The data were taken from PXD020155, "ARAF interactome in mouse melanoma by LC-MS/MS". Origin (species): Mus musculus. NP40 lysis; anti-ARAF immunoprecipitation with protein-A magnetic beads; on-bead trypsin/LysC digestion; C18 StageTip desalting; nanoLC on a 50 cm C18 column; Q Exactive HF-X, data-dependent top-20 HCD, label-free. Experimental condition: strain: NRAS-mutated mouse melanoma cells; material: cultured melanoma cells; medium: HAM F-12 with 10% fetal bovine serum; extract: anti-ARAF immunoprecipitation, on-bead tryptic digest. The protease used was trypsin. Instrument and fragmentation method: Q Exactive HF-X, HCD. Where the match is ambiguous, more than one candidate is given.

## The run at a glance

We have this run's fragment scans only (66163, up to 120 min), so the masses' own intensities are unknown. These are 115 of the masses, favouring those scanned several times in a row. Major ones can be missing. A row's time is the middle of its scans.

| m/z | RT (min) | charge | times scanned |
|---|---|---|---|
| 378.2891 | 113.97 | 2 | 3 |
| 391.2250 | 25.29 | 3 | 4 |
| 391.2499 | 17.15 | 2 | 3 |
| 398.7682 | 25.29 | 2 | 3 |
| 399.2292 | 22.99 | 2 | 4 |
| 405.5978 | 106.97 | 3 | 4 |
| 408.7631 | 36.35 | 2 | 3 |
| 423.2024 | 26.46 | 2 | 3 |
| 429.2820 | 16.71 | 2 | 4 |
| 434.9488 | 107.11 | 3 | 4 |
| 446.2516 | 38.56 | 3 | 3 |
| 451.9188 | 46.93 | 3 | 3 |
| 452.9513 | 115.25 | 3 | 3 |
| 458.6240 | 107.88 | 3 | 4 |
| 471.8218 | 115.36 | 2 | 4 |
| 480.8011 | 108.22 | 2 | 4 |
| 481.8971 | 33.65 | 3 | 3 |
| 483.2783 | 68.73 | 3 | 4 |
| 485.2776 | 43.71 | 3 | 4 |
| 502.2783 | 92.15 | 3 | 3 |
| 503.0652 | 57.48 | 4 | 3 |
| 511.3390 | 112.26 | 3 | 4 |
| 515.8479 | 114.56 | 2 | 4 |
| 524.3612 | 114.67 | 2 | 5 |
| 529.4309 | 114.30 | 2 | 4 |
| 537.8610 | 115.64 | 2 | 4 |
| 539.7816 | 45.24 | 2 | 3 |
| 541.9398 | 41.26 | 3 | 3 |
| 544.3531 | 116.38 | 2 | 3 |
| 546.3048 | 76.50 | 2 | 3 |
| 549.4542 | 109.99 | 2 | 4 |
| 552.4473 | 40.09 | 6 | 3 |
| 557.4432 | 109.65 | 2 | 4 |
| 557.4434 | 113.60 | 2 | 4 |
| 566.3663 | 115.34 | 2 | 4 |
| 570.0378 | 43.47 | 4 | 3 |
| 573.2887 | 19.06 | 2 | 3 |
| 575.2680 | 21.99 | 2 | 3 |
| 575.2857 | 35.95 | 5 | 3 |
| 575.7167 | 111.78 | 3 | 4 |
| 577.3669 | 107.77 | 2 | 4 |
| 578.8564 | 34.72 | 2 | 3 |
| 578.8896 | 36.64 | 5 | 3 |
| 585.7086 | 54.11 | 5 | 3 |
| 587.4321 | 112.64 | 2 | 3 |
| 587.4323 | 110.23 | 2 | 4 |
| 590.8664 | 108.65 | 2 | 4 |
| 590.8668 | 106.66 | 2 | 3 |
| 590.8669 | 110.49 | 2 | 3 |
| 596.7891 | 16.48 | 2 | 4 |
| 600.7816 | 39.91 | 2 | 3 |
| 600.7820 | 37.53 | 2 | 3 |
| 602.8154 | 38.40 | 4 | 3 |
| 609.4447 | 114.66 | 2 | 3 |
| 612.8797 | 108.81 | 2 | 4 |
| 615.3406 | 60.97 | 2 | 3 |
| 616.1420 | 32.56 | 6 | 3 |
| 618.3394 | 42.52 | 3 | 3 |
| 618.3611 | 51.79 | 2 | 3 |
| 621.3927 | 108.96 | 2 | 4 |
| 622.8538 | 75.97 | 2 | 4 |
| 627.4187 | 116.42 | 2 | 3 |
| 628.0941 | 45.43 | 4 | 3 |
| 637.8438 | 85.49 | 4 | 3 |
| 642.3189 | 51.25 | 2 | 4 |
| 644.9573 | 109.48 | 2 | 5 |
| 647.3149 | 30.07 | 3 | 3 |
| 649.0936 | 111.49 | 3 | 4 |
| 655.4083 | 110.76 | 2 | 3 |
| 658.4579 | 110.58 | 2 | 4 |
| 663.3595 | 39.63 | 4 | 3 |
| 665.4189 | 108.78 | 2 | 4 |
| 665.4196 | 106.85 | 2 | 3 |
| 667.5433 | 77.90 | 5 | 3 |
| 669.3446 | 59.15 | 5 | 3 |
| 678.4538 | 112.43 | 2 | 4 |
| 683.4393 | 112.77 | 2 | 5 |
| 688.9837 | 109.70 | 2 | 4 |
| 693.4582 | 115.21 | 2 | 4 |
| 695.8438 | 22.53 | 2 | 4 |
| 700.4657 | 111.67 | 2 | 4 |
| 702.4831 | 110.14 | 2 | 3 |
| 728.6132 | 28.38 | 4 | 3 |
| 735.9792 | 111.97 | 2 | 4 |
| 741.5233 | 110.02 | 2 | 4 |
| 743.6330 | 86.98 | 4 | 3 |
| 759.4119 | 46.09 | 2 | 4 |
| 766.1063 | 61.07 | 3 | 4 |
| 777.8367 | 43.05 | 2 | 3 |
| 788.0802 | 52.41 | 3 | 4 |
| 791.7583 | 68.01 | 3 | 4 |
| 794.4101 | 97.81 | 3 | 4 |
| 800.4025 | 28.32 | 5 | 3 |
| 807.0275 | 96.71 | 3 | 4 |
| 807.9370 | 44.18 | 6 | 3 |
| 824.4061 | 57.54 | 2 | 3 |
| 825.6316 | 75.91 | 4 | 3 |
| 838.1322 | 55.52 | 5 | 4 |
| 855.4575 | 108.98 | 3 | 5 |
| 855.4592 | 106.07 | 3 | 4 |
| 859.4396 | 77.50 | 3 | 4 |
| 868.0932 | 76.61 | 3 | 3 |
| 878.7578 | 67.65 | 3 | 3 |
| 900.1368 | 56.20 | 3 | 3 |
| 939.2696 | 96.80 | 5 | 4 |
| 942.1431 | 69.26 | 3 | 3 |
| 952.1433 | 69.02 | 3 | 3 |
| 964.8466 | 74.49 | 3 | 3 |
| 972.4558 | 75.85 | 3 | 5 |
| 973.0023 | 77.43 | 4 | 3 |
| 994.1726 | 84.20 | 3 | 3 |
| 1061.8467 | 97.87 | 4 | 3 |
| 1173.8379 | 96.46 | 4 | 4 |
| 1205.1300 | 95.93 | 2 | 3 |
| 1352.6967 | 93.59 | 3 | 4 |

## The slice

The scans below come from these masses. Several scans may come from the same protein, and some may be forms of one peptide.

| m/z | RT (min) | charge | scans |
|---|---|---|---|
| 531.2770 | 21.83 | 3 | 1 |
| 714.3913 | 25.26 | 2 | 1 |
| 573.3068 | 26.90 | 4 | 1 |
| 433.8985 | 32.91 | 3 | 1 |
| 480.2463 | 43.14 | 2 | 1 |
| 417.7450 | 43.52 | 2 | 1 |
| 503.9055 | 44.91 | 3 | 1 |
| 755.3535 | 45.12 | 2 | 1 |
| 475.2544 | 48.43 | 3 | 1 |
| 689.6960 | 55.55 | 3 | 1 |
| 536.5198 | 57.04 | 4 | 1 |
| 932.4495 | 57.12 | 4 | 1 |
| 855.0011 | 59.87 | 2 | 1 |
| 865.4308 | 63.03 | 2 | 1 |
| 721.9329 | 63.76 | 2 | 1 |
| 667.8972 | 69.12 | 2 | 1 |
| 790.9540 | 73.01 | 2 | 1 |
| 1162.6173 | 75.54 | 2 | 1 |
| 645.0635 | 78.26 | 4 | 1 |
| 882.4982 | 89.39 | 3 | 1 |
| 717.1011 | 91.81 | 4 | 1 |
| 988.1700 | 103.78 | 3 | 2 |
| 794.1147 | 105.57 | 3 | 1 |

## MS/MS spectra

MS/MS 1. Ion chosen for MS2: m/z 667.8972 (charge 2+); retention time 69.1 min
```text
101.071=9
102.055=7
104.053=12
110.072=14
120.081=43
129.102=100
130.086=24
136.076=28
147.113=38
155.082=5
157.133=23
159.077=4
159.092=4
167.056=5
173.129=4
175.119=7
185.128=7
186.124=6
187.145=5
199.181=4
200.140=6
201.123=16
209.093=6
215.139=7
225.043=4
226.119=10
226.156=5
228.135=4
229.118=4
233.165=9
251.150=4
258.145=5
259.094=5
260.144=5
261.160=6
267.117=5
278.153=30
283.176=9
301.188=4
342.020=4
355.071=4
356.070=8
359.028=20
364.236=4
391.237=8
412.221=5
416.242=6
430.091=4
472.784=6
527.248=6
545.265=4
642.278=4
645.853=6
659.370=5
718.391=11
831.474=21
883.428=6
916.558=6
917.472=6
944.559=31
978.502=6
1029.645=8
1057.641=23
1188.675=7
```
Putative peptide: YGRIVEILLMK - very strong, 99%
From: RNA binding motif protein, X-linked-like-1 (Rbmxl1, Q91VM5)
Explained peaks: {"y1": 147.113, "y2": 278.153, "y3": 391.237, "b6": 718.391, "b7": 831.474, "b7(2+)": 416.242, "b8": 944.559, "b8(2+)": 472.784, "b9": 1057.641, "b10": 1188.675, "y1-H2O": 129.102, "y1-NH3": 130.086, "y2-H2O": 260.144, "a8": 916.558, "a9": 1029.645, "immonium E": 102.055, "immonium M": 104.053, "immonium Y": 136.076}

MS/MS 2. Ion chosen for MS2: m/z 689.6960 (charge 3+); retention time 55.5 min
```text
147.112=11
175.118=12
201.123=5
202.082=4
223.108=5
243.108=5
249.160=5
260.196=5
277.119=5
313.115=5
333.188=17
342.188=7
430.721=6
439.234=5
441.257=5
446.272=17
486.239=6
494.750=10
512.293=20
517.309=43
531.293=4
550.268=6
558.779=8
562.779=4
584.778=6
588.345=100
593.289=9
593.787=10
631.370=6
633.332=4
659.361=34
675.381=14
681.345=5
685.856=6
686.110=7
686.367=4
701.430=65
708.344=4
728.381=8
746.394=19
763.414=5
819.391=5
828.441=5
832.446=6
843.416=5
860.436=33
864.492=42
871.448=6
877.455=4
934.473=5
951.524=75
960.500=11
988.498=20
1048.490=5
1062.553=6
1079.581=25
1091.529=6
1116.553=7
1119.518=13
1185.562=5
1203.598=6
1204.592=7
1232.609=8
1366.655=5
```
Putative peptide: GAGRVAFSNQQSYIAAISAR - very strong, 99%
From: Cytoplasmic polyadenylation element-binding protein 4 (Cpeb4, Q7TN98) (or a close relative)
Explained peaks: {"y1": 175.118, "y3": 333.188, "y4": 446.272, "y5": 517.309, "y6": 588.345, "y7": 701.430, "y8": 864.492, "y9": 951.524, "y10": 1079.581, "b4": 342.188, "b5": 441.257, "b6": 512.293, "b7": 659.361, "b8": 746.394, "b9": 860.436, "b9(2+)": 430.721, "b10": 988.498, "b10(2+)": 494.750, "b11": 1116.553, "b11(2+)": 558.779, "b13": 1366.655, "y10-NH3": 1062.553, "y10-H2O(2+)": 531.293, "b8-H2O": 728.381, "b9-NH3": 843.416, "b10-NH3(2+)": 486.239, "b11-NH3(2+)": 550.268, "b12-H2O(2+)": 593.289, "b12-NH3(2+)": 593.787, "a7": 631.370, "a9": 832.446, "a10": 960.500, "IS internal": 201.123, "SN internal": 202.082, "NQ internal": 243.108}

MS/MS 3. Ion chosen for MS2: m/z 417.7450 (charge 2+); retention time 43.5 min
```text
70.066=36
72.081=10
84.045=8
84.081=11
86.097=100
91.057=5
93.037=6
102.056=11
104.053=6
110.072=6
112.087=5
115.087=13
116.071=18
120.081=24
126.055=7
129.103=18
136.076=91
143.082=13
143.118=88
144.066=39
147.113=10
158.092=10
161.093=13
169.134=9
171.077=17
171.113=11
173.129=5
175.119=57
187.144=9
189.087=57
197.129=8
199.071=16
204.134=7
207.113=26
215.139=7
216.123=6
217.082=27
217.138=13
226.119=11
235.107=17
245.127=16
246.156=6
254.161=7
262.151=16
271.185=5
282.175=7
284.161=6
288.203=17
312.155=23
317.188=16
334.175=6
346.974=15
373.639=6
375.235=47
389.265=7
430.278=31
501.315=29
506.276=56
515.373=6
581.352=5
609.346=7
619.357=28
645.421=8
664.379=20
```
Putative peptide: GIYALAAR - very strong, 99%
From: Kinesin-like protein KIF2A (Kif2a, P28740)
Explained peaks: {"y1": 175.119, "y2": 246.156, "y4": 430.278, "y5": 501.315, "y6": 664.379, "b2": 171.113, "b3": 334.175, "y1-NH3": 158.092, "a2": 143.118, "immonium L/I": 86.097, "immonium R-NH3": 112.087, "immonium Y": 136.076}

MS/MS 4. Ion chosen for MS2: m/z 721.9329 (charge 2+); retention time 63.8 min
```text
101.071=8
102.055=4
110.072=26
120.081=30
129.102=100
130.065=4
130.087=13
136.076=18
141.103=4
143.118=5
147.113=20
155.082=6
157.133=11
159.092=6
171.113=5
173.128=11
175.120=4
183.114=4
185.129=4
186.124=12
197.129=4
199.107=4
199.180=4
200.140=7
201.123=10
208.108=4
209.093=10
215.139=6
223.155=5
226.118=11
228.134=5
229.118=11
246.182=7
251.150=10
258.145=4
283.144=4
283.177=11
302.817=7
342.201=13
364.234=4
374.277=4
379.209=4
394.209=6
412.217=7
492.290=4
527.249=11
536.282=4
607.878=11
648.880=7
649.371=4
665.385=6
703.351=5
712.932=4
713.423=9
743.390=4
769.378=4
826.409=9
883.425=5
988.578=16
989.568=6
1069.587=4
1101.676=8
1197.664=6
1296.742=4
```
Putative peptide: IDILTELRDKVK - very strong, 99%
From: Kinesin-like protein KIF2A (Kif2a, P28740)
Explained peaks: {"y1": 147.113, "y2": 246.182, "y3": 374.277, "y8": 988.578, "y9": 1101.676, "y10(2+)": 607.878, "y11(2+)": 665.385, "b2": 229.118, "b3": 342.201, "b9": 1069.587, "b10": 1197.664, "b11": 1296.742, "b11(2+)": 648.880, "y1-H2O": 129.102, "y1-NH3": 130.087, "a2": 201.123, "p-H2O(2+)": 712.932, "p-NH3(2+)": 713.423, "immonium E": 102.055}

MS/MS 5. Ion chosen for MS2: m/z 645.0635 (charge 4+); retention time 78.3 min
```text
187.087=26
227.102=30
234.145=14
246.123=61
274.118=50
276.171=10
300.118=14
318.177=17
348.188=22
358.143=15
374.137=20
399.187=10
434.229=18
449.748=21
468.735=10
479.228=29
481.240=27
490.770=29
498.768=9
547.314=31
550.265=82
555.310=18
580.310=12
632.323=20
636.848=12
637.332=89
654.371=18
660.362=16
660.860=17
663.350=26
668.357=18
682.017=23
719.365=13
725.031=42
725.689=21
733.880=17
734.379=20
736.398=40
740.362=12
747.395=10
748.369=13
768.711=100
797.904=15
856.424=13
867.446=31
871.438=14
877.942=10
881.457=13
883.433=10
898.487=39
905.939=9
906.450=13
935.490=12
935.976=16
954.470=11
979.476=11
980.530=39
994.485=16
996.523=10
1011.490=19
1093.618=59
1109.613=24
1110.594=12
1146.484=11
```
Putative peptide: SWMEDSLNRADNIFPFPERPR - strong, 90%
From: Cytoplasmic polyadenylation element-binding protein 4 (Cpeb4, Q7TN98)
Explained peaks: {"y5": 654.371, "y7": 898.487, "y7(2+)": 449.748, "y10(2+)": 636.848, "y17(3+)": 682.017, "y18(3+)": 725.031, "y19(3+)": 768.711, "b2": 274.118, "y7-NH3": 881.457, "a2": 246.123}
Likely co-fragmented peptide: THLRDMIILPEM(ox)VGSMVGVYNGK [z=4] - y3 318.177, y4 481.240, y5 580.310, y6 637.332, y7 736.398, b7 867.446, y9 954.470, b8 980.530, y10 1011.490, b9 1093.618

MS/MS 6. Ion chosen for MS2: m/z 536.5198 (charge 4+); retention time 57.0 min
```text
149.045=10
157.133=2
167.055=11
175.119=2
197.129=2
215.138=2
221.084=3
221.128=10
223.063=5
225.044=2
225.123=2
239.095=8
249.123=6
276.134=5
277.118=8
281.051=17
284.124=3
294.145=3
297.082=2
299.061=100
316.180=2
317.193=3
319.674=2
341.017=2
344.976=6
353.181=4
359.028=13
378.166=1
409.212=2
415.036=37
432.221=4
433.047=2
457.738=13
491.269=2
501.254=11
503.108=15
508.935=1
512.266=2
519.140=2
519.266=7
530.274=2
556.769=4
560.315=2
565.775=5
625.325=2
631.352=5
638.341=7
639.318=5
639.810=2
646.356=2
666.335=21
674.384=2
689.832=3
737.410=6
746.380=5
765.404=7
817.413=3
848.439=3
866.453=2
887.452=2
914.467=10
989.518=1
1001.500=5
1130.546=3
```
Putative peptide: SRGFAFVTFESPADAKDAAR - very strong, 99%
From: RNA binding motif protein, X-linked-like-1 (Rbmxl1, Q91VM5) (or a close relative)
Explained peaks: {"y1": 175.119, "y3": 317.193, "y4": 432.221, "y5": 560.315, "y6": 631.352, "y6(2+)": 316.180, "y7": 746.380, "y8": 817.413, "y8(2+)": 409.212, "y9": 914.467, "y9(2+)": 457.738, "y10": 1001.500, "y10(2+)": 501.254, "y11": 1130.546, "y11(2+)": 565.775, "y13(2+)": 689.832, "b5": 519.266, "b6": 666.335, "b7": 765.404, "b8": 866.453, "y11-H2O(2+)": 556.769, "b8-H2O": 848.439, "a5": 491.269, "a6": 638.341, "a7": 737.410, "GFA internal": 276.134, "PAD internal": 284.124, "TFE internal": 378.166}

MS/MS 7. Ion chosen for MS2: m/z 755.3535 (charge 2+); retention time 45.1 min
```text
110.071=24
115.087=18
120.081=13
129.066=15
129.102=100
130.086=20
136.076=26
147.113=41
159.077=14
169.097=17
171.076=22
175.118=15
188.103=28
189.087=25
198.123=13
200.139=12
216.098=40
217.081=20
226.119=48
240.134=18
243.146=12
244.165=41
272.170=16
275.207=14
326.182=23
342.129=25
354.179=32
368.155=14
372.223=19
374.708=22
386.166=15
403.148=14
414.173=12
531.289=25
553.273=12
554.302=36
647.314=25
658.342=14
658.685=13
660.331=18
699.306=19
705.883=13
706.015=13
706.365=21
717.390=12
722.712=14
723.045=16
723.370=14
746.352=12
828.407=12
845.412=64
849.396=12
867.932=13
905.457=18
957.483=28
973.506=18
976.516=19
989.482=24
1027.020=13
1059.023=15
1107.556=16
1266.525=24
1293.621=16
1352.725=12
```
Putative peptide: SEGEMDFLRSNPK - strong, 90%
From: Eukaryotic translation initiation factor 3 subunit L (Eif3l, Q8QZY1)
Explained peaks: {"y1": 147.113, "y2": 244.165, "y8": 976.516, "y9": 1107.556, "y11": 1293.621, "y11(2+)": 647.314, "b2": 217.081, "b4": 403.148, "y1-H2O": 129.102, "y1-NH3": 130.086, "a2": 189.087, "p-H2O(2+)": 746.352, "immonium F": 120.081}

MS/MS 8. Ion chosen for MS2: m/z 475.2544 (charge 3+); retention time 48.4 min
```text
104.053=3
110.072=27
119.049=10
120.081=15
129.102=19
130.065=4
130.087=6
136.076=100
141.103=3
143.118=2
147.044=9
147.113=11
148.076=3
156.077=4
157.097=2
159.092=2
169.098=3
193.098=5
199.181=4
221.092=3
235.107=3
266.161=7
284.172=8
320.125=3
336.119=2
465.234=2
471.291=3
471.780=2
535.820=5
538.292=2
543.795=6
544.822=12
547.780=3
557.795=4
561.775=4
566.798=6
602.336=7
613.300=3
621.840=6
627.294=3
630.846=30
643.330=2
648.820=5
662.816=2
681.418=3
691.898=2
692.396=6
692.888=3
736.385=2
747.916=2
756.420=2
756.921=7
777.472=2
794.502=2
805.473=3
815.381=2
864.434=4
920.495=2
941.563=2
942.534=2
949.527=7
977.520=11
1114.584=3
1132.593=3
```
Putative peptide: YGDFFIRQIHK - very strong, 99%
From: Eukaryotic translation initiation factor 3 subunit L (Eif3l, Q8QZY1)
Explained peaks: {"y1": 147.113, "y2": 284.172, "y5": 681.418, "y6": 794.502, "y7": 941.563, "y7(2+)": 471.291, "y8(2+)": 544.822, "y9(2+)": 602.336, "y10(2+)": 630.846, "b2": 221.092, "b3": 336.119, "y1-H2O": 129.102, "y1-NH3": 130.087, "y2-H2O": 266.161, "y6-NH3": 777.472, "y10-H2O(2+)": 621.840, "a2": 193.098, "GDF internal": 320.125, "immonium H": 110.072, "immonium F": 120.081, "immonium Y": 136.076}

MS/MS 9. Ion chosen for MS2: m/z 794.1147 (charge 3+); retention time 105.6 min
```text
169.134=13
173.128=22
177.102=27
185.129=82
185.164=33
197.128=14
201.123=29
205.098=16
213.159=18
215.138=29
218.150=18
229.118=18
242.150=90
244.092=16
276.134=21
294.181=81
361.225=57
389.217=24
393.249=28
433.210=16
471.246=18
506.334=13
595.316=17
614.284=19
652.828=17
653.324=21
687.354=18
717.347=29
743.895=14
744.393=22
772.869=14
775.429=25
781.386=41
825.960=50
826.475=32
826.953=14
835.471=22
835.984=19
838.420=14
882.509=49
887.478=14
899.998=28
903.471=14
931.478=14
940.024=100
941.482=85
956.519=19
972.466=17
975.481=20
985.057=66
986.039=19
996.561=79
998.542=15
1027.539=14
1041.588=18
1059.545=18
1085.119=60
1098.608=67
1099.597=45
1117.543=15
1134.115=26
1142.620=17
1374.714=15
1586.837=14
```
Putative peptide: LAGFLDLTEQEFRIQLLVFK - very strong, 99%
From: Eukaryotic translation initiation factor 3 subunit L (Eif3l, Q8QZY1)
Explained peaks: {"y2": 294.181, "y3": 393.249, "y3(2+)": 197.128, "y4": 506.334, "y12(2+)": 775.429, "y13(2+)": 825.960, "y14(2+)": 882.509, "y15(2+)": 940.024, "y16(2+)": 996.561, "y18(2+)": 1098.608, "y19(2+)": 1134.115, "b2": 185.129, "b3": 242.150, "b4": 389.217, "b17-NH3(2+)": 986.039, "a4": 361.225, "AGF internal": 276.134, "GFLD internal": 433.210}

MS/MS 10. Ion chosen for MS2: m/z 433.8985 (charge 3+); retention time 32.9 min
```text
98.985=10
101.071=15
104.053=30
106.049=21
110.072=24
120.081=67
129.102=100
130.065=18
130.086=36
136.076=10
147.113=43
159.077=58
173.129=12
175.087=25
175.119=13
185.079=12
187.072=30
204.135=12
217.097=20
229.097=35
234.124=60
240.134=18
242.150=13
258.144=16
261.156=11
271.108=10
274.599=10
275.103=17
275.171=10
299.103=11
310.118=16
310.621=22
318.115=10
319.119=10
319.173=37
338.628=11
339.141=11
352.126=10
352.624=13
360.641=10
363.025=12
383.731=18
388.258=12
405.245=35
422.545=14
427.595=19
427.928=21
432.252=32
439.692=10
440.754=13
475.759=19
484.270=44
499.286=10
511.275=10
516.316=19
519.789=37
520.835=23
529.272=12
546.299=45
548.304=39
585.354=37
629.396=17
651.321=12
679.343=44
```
Putative peptide: NFASNHIQLQK - very strong, 99%
From: Cytoplasmic polyadenylation element-binding protein 4 (Cpeb4, Q7TN98)
Explained peaks: {"y1": 147.113, "y2": 275.171, "y3": 388.258, "y4": 516.316, "y5": 629.396, "y6(2+)": 383.731, "y7(2+)": 440.754, "y8(2+)": 484.270, "y9(2+)": 519.789, "y1-H2O": 129.102, "y1-NH3": 130.086, "y2-NH3": 258.144, "y4-NH3": 499.286, "y8-NH3(2+)": 475.759, "y9-NH3(2+)": 511.275, "a2": 234.124, "SNH internal": 339.141, "immonium Q": 101.071, "immonium H": 110.072, "immonium F": 120.081}

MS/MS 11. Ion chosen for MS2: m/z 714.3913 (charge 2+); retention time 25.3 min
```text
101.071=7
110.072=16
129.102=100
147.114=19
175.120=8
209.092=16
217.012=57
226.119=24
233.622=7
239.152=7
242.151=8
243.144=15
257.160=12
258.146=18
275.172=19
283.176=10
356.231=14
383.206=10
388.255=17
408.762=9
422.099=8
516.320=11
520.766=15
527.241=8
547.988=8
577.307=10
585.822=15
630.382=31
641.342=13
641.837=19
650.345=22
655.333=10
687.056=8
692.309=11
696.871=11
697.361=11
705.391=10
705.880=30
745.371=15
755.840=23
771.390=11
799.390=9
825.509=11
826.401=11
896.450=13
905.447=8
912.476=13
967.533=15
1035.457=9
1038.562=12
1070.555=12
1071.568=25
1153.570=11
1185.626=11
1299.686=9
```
Compared with scan 10, the neutral mass is about 128.09 Da heavier. Recurring here: that scan's y1, y2, y3 and y4.
Putative peptide: KNFASNHIQLQK - very strong, 99%
From: Cytoplasmic polyadenylation element-binding protein 4 (Cpeb4, Q7TN98)
Explained peaks: {"y1": 147.114, "y2": 275.172, "y3": 388.255, "y4": 516.320, "y8": 967.533, "y9": 1038.562, "y10": 1185.626, "y11": 1299.686, "y11(2+)": 650.345, "b2": 243.144, "b7": 799.390, "b8": 912.476, "b9(2+)": 520.766, "b10(2+)": 577.307, "b11(2+)": 641.342, "y1-H2O": 129.102, "y2-H2O": 257.160, "y2-NH3": 258.146, "y11-NH3(2+)": 641.837, "b2-NH3": 226.119, "a7": 771.390, "p-H2O(2+)": 705.391, "p-NH3(2+)": 705.880, "immonium Q": 101.071, "immonium H": 110.072}

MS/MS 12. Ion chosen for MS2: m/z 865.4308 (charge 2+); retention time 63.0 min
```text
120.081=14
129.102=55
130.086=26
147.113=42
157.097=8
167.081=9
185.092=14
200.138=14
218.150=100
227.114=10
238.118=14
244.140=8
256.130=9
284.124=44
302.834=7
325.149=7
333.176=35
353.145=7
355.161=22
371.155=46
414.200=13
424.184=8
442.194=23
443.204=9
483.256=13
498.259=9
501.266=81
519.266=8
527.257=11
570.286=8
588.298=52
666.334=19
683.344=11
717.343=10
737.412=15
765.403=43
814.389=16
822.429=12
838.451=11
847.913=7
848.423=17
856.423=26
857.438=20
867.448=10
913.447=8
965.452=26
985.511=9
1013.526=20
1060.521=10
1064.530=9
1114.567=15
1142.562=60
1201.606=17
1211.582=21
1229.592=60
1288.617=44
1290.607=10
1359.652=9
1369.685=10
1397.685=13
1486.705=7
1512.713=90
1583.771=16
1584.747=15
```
Compared with scan 6, the neutral mass is about 413.20 Da lighter. The peaks in common include scan 6's b5, b6 and b7. Moved by the same mass: that scan's y5 to 147.113 (y1 here), y6 to 218.150 (y2 here), y7 to 333.176 (y3 here), y9 to 501.266 (y5 here), y10 to 588.298 (y6 here).
Putative peptide: SRGFAFVTFESPADAK - very strong, 99%
From: RNA binding motif protein, X-linked-like-1 (Rbmxl1, Q91VM5) (or a close relative)
Explained peaks: {"y1": 147.113, "y2": 218.150, "y3": 333.176, "y5": 501.266, "y6": 588.298, "y7": 717.343, "y9": 965.452, "y10": 1064.530, "y11": 1211.582, "b2": 244.140, "b5": 519.266, "b6": 666.334, "b7": 765.403, "b9": 1013.526, "b10": 1142.562, "b11": 1229.592, "b13": 1397.685, "b14": 1512.713, "y1-H2O": 129.102, "y1-NH3": 130.086, "y2-H2O": 200.138, "y5-H2O": 483.256, "y6-H2O": 570.286, "b2-NH3": 227.114, "b9-H2O(2+)": 498.259, "a7": 737.412, "a10": 1114.567, "a11": 1201.606, "a13": 1369.685, "p-H2O(2+)": 856.423, "SP-CO internal": 157.097, "SP-H2O internal": 167.081, "SP internal": 185.092, "SPA-H2O internal": 238.118, "SPA internal": 256.130, "PAD internal": 284.124, "PADA internal": 355.161, "SPAD internal": 371.155, "immonium F": 120.081}

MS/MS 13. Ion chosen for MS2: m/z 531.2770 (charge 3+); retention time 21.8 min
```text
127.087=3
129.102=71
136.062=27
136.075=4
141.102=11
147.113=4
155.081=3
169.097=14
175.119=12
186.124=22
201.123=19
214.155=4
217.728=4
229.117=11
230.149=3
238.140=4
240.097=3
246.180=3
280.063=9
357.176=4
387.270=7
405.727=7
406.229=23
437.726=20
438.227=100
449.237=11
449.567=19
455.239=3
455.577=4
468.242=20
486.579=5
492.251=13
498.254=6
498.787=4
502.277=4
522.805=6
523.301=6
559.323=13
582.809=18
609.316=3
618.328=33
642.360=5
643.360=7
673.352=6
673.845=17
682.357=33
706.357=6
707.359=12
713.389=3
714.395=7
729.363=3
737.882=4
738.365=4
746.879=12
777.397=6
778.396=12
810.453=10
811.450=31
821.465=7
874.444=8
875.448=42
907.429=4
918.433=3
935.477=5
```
Putative peptide: VEQATKPSFESGRR - very strong, 99%
From: RNA binding motif protein, X-linked-like-1 (Rbmxl1, Q91VM5) (or a close relative)
Explained peaks: {"y1": 175.119, "y4(2+)": 238.140, "y8": 935.477, "y8(2+)": 468.242, "y10(2+)": 582.809, "y11(2+)": 618.328, "y12(2+)": 682.357, "y12(3+)": 455.239, "y13(2+)": 746.879, "y13(3+)": 498.254, "b2": 229.117, "b3": 357.176, "y8-NH3": 918.433, "y11-H2O(2+)": 609.316, "y12-H2O(2+)": 673.352, "y12-NH3(2+)": 673.845, "y13-NH3(2+)": 738.365, "a2": 201.123, "y12(3+) iso1": 455.577}
Likely co-fragmented peptide: GKPAM(ox)GDVLR [z=2] - b2 186.124, y3 387.270, y5 559.323, y6 706.357, y7 777.397, y8 874.444

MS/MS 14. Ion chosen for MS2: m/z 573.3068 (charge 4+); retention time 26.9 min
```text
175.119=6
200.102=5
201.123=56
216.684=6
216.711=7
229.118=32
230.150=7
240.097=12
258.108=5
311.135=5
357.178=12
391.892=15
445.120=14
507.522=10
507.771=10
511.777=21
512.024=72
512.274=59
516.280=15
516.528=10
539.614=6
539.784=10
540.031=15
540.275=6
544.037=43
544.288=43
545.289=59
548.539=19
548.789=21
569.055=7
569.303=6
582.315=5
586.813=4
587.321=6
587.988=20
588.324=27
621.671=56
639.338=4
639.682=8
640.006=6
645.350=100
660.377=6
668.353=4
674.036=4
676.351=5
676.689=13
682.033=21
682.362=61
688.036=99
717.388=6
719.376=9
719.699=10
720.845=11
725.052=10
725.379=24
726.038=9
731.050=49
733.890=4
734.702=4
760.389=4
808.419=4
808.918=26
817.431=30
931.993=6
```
Compared with scan 13, the neutral mass is about 698.39 Da heavier. Recurring here: scan 13's b2, b3 and y1. Shifted by that mass, divided by the ion's charge: scan 13's y8(2+) to 817.431 (y15(2+) here), y12(3+) to 688.036 (y19(3+) here), y13(3+) to 731.050 (y20(3+) here).
Putative peptide: VEQATKPSFESGRRGPPPPPR - very strong, 99%
From: RNA binding motif protein, X-linked-like-1 (Rbmxl1, Q91VM5)
Explained peaks: {"y1": 175.119, "y6": 660.377, "y11(3+)": 391.892, "y15(2+)": 817.431, "y15(3+)": 545.289, "y16(3+)": 587.988, "y17(3+)": 621.671, "y18(3+)": 645.350, "y19(3+)": 688.036, "y19(4+)": 516.280, "y20(3+)": 731.050, "y20(4+)": 548.539, "b2": 229.118, "b3": 357.178, "y14-NH3(2+)": 760.389, "y15-H2O(2+)": 808.419, "y15-NH3(2+)": 808.918, "a2": 201.123, "p-NH3(4+)": 569.055, "QA internal": 200.102, "TK internal": 230.150, "EQ-H2O internal": 240.097, "EQ internal": 258.108, "y19(4+) iso1": 516.528, "y20(4+) iso1": 548.789, "p-NH3(4+) iso1": 569.303, "y16(3+) iso1": 588.324}

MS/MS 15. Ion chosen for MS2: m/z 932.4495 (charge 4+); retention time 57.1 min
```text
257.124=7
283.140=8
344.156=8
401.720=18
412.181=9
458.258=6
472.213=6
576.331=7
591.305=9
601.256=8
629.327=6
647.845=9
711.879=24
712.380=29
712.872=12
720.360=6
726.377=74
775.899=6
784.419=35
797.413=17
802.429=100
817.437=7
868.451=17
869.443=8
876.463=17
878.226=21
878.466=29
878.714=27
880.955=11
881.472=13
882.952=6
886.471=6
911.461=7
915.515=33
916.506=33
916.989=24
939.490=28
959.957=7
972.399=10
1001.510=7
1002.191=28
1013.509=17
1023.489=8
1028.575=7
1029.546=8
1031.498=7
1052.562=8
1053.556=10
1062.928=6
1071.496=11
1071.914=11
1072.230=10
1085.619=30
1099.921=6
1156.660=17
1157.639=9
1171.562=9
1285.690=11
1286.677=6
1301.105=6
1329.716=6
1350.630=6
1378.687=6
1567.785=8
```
Putative peptide: SQQQEQQDPLEKQQLS(ph)PSPGQEAGILPETEKAK - strong, 85%
From: Cytoplasmic polyadenylation element-binding protein 4 (Cpeb4, Q7TN98)
Explained peaks: {"y5": 576.331, "y7": 802.429, "y7(2+)": 401.720, "y8": 915.515, "y8(2+)": 458.258, "y10": 1085.619, "y11": 1156.660, "y12": 1285.690, "y15(2+)": 784.419, "y17(2+)": 876.463, "y18(2+)": 959.957, "b3": 344.156, "b4": 472.213, "b5": 601.256, "b8": 972.399, "y15-NH3(2+)": 775.899, "b18-H3PO4(2+)": 1031.498, "b24-H3PO4(2+)": 1301.105, "PGQ internal": 283.140, "PGQE internal": 412.181}

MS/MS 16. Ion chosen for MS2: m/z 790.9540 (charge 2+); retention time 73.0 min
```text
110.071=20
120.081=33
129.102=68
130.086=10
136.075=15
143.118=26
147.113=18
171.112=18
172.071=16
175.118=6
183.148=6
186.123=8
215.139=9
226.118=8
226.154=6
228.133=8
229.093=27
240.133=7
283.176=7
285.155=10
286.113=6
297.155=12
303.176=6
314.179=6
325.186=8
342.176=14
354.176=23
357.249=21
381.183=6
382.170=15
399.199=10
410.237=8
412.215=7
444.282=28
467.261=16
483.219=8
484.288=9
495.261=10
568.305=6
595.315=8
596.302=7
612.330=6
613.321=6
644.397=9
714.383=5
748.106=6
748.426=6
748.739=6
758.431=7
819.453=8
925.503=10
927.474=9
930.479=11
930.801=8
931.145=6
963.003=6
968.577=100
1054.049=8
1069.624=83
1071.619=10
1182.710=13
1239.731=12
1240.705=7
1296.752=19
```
Putative peptide: GLNGGITPLNSISPLK - very strong, 99%
From: Cytoplasmic polyadenylation element-binding protein 4 (Cpeb4, Q7TN98)
Explained peaks: {"y1": 147.113, "y3": 357.249, "y4": 444.282, "y6": 644.397, "y9": 968.577, "y10": 1069.624, "y11": 1182.710, "y12": 1239.731, "y13": 1296.752, "b2": 171.112, "b3": 285.155, "b4": 342.176, "b5": 399.199, "y1-H2O": 129.102, "y1-NH3": 130.086, "b5-H2O": 381.183, "b5-NH3": 382.170, "b7-H2O": 595.315, "b7-NH3": 596.302, "a2": 143.118, "NG internal": 172.071, "IT internal": 215.139, "LN internal": 228.133, "NGG internal": 229.093, "PLN internal": 325.186, "PLNSIS internal": 612.330}

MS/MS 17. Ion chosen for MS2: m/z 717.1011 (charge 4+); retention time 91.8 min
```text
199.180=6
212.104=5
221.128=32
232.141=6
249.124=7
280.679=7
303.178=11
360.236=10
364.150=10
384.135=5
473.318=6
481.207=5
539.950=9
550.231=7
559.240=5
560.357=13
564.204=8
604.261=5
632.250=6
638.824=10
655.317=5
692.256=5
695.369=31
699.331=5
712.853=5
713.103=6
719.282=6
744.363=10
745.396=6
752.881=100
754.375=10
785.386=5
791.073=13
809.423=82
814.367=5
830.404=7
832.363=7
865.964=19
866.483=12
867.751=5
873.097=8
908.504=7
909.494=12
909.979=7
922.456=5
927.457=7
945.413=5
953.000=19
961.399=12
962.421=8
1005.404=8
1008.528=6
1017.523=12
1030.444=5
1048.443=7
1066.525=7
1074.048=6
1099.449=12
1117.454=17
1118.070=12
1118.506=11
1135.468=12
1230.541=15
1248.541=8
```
Putative peptide: TFDMHSLESSLIDIMRAENDSIKGR - very strong, 99%
From: Cytoplasmic polyadenylation element-binding protein 4 (Cpeb4, Q7TN98)
Explained peaks: {"y2": 232.141, "y3": 360.236, "y4": 473.318, "y5": 560.357, "y5(2+)": 280.679, "y11(2+)": 638.824, "y12(2+)": 695.369, "y13(2+)": 752.881, "y14(2+)": 809.423, "y14(3+)": 539.950, "y15(2+)": 865.964, "y16(2+)": 909.494, "y17(2+)": 953.000, "y18(2+)": 1017.523, "y19(2+)": 1074.048, "y20(3+)": 745.396, "y21(3+)": 791.073, "y23(3+)": 873.097, "b2": 249.124, "b3": 364.150, "b5": 632.250, "b6": 719.282, "b7": 832.363, "b8": 961.399, "b8(2+)": 481.207, "b9": 1048.443, "b10": 1135.468, "b11": 1248.541, "y13-NH3(2+)": 744.363, "b7-H2O": 814.367, "b9-H2O": 1030.444, "b10-H2O": 1117.454, "b10-H2O(2+)": 559.240, "b11-H2O": 1230.541, "a2": 221.128, "p-NH3(4+)": 712.853, "DMH internal": 384.135, "p-NH3(4+) iso1": 713.103}

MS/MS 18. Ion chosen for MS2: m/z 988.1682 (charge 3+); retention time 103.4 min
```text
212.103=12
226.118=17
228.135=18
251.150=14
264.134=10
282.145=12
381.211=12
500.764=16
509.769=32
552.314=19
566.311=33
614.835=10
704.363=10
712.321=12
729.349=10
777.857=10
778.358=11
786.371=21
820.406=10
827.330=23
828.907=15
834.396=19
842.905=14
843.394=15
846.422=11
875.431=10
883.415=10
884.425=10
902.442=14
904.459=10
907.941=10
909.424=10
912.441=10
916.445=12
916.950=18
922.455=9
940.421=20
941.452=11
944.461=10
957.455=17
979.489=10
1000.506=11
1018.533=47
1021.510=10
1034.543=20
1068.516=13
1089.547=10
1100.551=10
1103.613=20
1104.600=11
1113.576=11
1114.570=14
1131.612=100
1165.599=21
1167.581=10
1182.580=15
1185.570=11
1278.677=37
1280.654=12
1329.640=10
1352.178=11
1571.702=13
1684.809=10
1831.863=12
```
Putative peptide: unassigned

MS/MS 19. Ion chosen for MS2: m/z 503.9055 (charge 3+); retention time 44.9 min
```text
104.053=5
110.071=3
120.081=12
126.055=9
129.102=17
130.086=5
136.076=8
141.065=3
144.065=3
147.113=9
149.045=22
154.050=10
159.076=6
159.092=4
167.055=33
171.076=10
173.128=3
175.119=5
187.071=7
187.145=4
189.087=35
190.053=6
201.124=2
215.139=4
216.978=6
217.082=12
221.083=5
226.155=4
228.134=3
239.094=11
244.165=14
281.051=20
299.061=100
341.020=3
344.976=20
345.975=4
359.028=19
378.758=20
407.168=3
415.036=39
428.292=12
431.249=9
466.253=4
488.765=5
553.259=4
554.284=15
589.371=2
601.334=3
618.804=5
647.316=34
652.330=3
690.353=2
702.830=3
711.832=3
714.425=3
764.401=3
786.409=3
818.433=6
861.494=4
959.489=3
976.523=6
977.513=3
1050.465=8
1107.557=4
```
The same neutral mass as scan 7, in a different charge state and at about the same time. Shared peaks include that scan's b2, y1, y2, y8, y9 and y11(2+).
Putative peptide: SEGEMDFLRSNPK - very strong, 99%
From: Eukaryotic translation initiation factor 3 subunit L (Eif3l, Q8QZY1)
Explained peaks: {"y1": 147.113, "y2": 244.165, "y6": 714.425, "y7": 861.494, "y7(2+)": 431.249, "y8": 976.523, "y8(2+)": 488.765, "y9": 1107.557, "y9(2+)": 554.284, "y10(2+)": 618.804, "y11(2+)": 647.316, "y12(2+)": 711.832, "b2": 217.082, "y1-H2O": 129.102, "y1-NH3": 130.086, "y2-H2O": 226.155, "y8-NH3": 959.489, "y12-H2O(2+)": 702.830, "a2": 189.087, "immonium M": 104.053, "immonium F": 120.081}

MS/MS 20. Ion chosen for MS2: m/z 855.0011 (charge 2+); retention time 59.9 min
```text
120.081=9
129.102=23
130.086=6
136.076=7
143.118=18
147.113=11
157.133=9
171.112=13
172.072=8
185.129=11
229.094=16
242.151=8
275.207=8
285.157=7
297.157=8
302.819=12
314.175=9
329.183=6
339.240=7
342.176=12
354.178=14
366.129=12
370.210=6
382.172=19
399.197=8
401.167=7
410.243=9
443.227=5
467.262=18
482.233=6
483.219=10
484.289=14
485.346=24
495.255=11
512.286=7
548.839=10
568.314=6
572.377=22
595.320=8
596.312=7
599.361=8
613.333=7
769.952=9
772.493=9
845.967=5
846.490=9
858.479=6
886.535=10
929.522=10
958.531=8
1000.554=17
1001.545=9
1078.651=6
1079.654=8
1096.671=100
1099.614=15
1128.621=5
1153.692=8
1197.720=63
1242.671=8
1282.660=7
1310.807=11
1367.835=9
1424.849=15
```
Compared with scan 16, the neutral mass is about 128.09 Da heavier. The peaks in common include scan 16's b2, b3, b4, b5 and y1. Shifted by that mass: scan 16's y3 to 485.346 (y4 here), y4 to 572.377 (y5 here), y6 to 772.493 (y7 here), y9 to 1096.671 (y10 here), y10 to 1197.720 (y11 here).
Putative peptide: GLNGGITPLNSISPLKK - very strong, 99%
From: Cytoplasmic polyadenylation element-binding protein 4 (Cpeb4, Q7TN98)
Explained peaks: {"y1": 147.113, "y2": 275.207, "y4": 485.346, "y5": 572.377, "y7": 772.493, "y8": 886.535, "y10": 1096.671, "y10(2+)": 548.839, "y11": 1197.720, "y11(2+)": 599.361, "y12": 1310.807, "y13": 1367.835, "y14": 1424.849, "y15(2+)": 769.952, "b2": 171.112, "b3": 285.157, "b4": 342.176, "b5": 399.197, "b6": 512.286, "b7": 613.333, "y1-H2O": 129.102, "y1-NH3": 130.086, "y10-H2O": 1078.651, "y10-NH3": 1079.654, "b5-NH3": 382.172, "b6-NH3": 495.255, "b7-H2O": 595.320, "b7-NH3": 596.312, "a2": 143.118, "a6": 484.289, "p-NH3(2+)": 846.490, "NG internal": 172.072, "NGG internal": 229.094, "GGIT internal": 329.183, "PLK internal": 339.240}
Likely co-fragmented peptide: YSDMIVAAIQAEKNR [z=2] - b3 366.129, y7 858.479, y8 929.522, y9 1000.554

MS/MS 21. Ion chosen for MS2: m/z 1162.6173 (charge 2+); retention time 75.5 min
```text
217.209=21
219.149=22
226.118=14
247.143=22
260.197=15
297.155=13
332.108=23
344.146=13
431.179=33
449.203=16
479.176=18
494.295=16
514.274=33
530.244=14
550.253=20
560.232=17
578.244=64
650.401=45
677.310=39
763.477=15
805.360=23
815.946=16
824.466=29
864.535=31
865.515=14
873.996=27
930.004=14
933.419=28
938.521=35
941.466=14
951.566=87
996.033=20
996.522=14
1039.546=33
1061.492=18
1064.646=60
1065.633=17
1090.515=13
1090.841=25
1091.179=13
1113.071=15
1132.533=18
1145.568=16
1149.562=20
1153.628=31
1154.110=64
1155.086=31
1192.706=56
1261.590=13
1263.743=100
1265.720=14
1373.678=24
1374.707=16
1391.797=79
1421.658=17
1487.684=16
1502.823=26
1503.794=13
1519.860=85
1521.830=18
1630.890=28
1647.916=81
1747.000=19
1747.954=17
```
Putative peptide: VFSDEVQQQAQLSTIRSFLK - very strong, 99%
From: Eukaryotic translation initiation factor 3 subunit L (Eif3l, Q8QZY1)
Explained peaks: {"y2": 260.197, "y4": 494.295, "y5": 650.401, "y6": 763.477, "y7": 864.535, "y8": 951.566, "y9": 1064.646, "y10": 1192.706, "y11": 1263.743, "y12": 1391.797, "y13": 1519.860, "y14": 1647.916, "y14(2+)": 824.466, "y15": 1747.000, "y15(2+)": 873.996, "y16(2+)": 938.521, "y17(2+)": 996.033, "y18(2+)": 1039.546, "y19(2+)": 1113.071, "b2": 247.143, "b4": 449.203, "b5": 578.244, "b6": 677.310, "b7": 805.360, "b8": 933.419, "b9": 1061.492, "b10": 1132.533, "b12": 1373.678, "y13-NH3": 1502.823, "y14-NH3": 1630.890, "y14-NH3(2+)": 815.946, "y16-NH3(2+)": 930.004, "b5-H2O": 560.232, "a2": 219.149, "a5": 550.253, "p-H2O(2+)": 1153.628, "p-NH3(2+)": 1154.110, "SDE internal": 332.108, "DEV internal": 344.146, "SDEV internal": 431.179, "FSDE internal": 479.176}

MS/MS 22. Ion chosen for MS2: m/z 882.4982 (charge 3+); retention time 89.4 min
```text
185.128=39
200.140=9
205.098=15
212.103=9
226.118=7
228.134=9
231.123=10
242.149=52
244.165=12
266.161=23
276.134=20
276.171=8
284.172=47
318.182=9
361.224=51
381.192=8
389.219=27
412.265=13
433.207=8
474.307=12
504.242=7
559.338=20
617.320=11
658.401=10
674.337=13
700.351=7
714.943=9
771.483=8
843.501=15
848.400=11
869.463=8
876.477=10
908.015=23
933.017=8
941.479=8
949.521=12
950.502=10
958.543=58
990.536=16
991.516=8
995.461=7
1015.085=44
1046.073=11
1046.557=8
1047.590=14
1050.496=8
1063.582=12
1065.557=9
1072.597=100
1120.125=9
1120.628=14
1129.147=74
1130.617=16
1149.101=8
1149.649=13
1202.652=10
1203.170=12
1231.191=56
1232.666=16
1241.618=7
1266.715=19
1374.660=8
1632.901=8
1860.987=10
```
Against scan 9, this peptide measures about 265.15 Da heavier. Recurring here: that scan's b2, b3 and b4. Shifted by that mass, divided by the ion's charge: that scan's y2 to 559.338 (y4 here), y3 to 658.401 (y5 here), y4 to 771.483 (y6 here), y12(2+) to 908.015 (y14(2+) here), y13(2+) to 958.543 (y15(2+) here).
Putative peptide: LAGFLDLTEQEFRIQLLVFKHK - very strong, 99%
From: Eukaryotic translation initiation factor 3 subunit L (Eif3l, Q8QZY1)
Explained peaks: {"y2": 284.172, "y3": 412.265, "y4": 559.338, "y5": 658.401, "y6": 771.483, "y11(2+)": 714.943, "y13(2+)": 843.501, "y14(2+)": 908.015, "y15(2+)": 958.543, "y16(2+)": 1015.085, "y17(2+)": 1072.597, "y18(2+)": 1129.147, "y19(2+)": 1202.652, "y20(2+)": 1231.191, "y21(2+)": 1266.715, "b2": 185.128, "b3": 242.149, "b4": 389.219, "b6": 617.320, "y2-H2O": 266.161, "y15-H2O(2+)": 949.521, "y17-H2O(2+)": 1063.582, "y18-H2O(2+)": 1120.125, "y18-NH3(2+)": 1120.628, "a4": 361.224, "GF internal": 205.098, "AGF internal": 276.134, "FK internal": 276.171, "GFL internal": 318.182, "GFLD internal": 433.207}

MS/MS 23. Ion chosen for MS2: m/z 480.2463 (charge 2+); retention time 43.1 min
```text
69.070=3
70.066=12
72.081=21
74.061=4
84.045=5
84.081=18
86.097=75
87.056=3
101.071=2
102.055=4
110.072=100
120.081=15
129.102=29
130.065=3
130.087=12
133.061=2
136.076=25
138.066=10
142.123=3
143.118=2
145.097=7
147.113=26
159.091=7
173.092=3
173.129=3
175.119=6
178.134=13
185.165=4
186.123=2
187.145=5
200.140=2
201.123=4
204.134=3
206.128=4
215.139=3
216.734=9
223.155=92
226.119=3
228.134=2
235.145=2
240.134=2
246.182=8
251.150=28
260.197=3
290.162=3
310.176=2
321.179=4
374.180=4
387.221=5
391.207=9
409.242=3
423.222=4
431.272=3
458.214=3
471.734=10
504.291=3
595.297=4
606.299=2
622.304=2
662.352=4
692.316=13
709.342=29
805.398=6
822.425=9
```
Putative peptide: HISFRWN - very strong, 98%
From: Cytoplasmic polyadenylation element-binding protein 4 (Cpeb4, Q7TN98)
Explained peaks: {"y1": 133.061, "y4": 622.304, "y5": 709.342, "y6": 822.425, "b2": 251.150, "b5(2+)": 321.179, "y3-NH3": 458.214, "y5-NH3": 692.316, "y6-NH3": 805.398, "a2": 223.155, "p-NH3(2+)": 471.734, "IS-CO internal": 173.129, "IS internal": 201.123, "SFR internal": 391.207, "ISFR internal": 504.291, "immonium L/I": 86.097, "immonium N": 87.056, "immonium H": 110.072, "immonium F": 120.081, "immonium W": 159.091}

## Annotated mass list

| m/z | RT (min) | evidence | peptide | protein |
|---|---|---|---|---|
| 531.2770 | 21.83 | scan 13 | VEQATKPSFESGRR | Rbmxl1 (or a close relative) |
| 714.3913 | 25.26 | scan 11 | KNFASNHIQLQK | Cpeb4 |
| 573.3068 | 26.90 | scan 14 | VEQATKPSFESGRRGPPPPPR | Rbmxl1 |
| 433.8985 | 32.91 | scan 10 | NFASNHIQLQK | Cpeb4 |
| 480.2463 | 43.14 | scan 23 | HISFRWN | Cpeb4 |
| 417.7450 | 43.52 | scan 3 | GIYALAAR | Kif2a |
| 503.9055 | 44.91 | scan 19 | SEGEMDFLRSNPK | Eif3l |
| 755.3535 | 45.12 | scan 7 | SEGEMDFLRSNPK | Eif3l |
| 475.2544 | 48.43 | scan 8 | YGDFFIRQIHK | Eif3l |
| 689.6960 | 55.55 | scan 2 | GAGRVAFSNQQSYIAAISAR | Cpeb4 (or a close relative) |
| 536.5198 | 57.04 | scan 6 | SRGFAFVTFESPADAKDAAR | Rbmxl1 (or a close relative) |
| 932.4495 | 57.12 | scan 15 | SQQQEQQDPLEKQQLS(ph)PSPGQEAGILPETEKAK | Cpeb4 |
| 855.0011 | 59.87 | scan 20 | GLNGGITPLNSISPLKK | Cpeb4 |
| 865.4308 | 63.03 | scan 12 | SRGFAFVTFESPADAK | Rbmxl1 (or a close relative) |
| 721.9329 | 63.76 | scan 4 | IDILTELRDKVK | Kif2a |
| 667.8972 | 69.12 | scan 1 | YGRIVEILLMK | Rbmxl1 |
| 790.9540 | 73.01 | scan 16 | GLNGGITPLNSISPLK | Cpeb4 |
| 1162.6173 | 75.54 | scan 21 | VFSDEVQQQAQLSTIRSFLK | Eif3l |
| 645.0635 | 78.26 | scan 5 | SWMEDSLNRADNIFPFPERPR | Cpeb4 |
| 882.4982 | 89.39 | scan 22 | LAGFLDLTEQEFRIQLLVFKHK | Eif3l |
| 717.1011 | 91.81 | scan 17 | TFDMHSLESSLIDIMRAENDSIKGR | Cpeb4 |
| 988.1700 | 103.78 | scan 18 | unknown | - |
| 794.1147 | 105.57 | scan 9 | LAGFLDLTEQEFRIQLLVFK | Eif3l |

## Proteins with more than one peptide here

- Scans 1, 6, 12, 13 and 14: 5 peptides of RNA binding motif protein, X-linked-like-1 (Rbmxl1, Q91VM5). These scans cover residues 31-41, 48-67 and 81-101 of its 388 residues. 3 of the peptides could also come from a close relative.
- Scans 2, 5, 10, 11, 15, 16, 17, 20 and 23: 9 peptides of Cytoplasmic polyadenylation element-binding protein 4 (Cpeb4, Q7TN98). These scans cover residues 82-114, 320-347, 359-404, 623-642 and 723-729 of its 729 residues. 1 of the peptides could also come from a close relative.
- Scans 3 and 4: 2 peptides of Kinesin-like protein KIF2A (Kif2a, P28740). These scans cover residues 336-343 and 670-681 of its 705 residues.
- Scans 7, 8, 9, 19, 21 and 22: 5 peptides of Eukaryotic translation initiation factor 3 subunit L (Eif3l, Q8QZY1). These scans cover residues 208-220, 446-465, 475-496 and 539-549 of its 564 residues.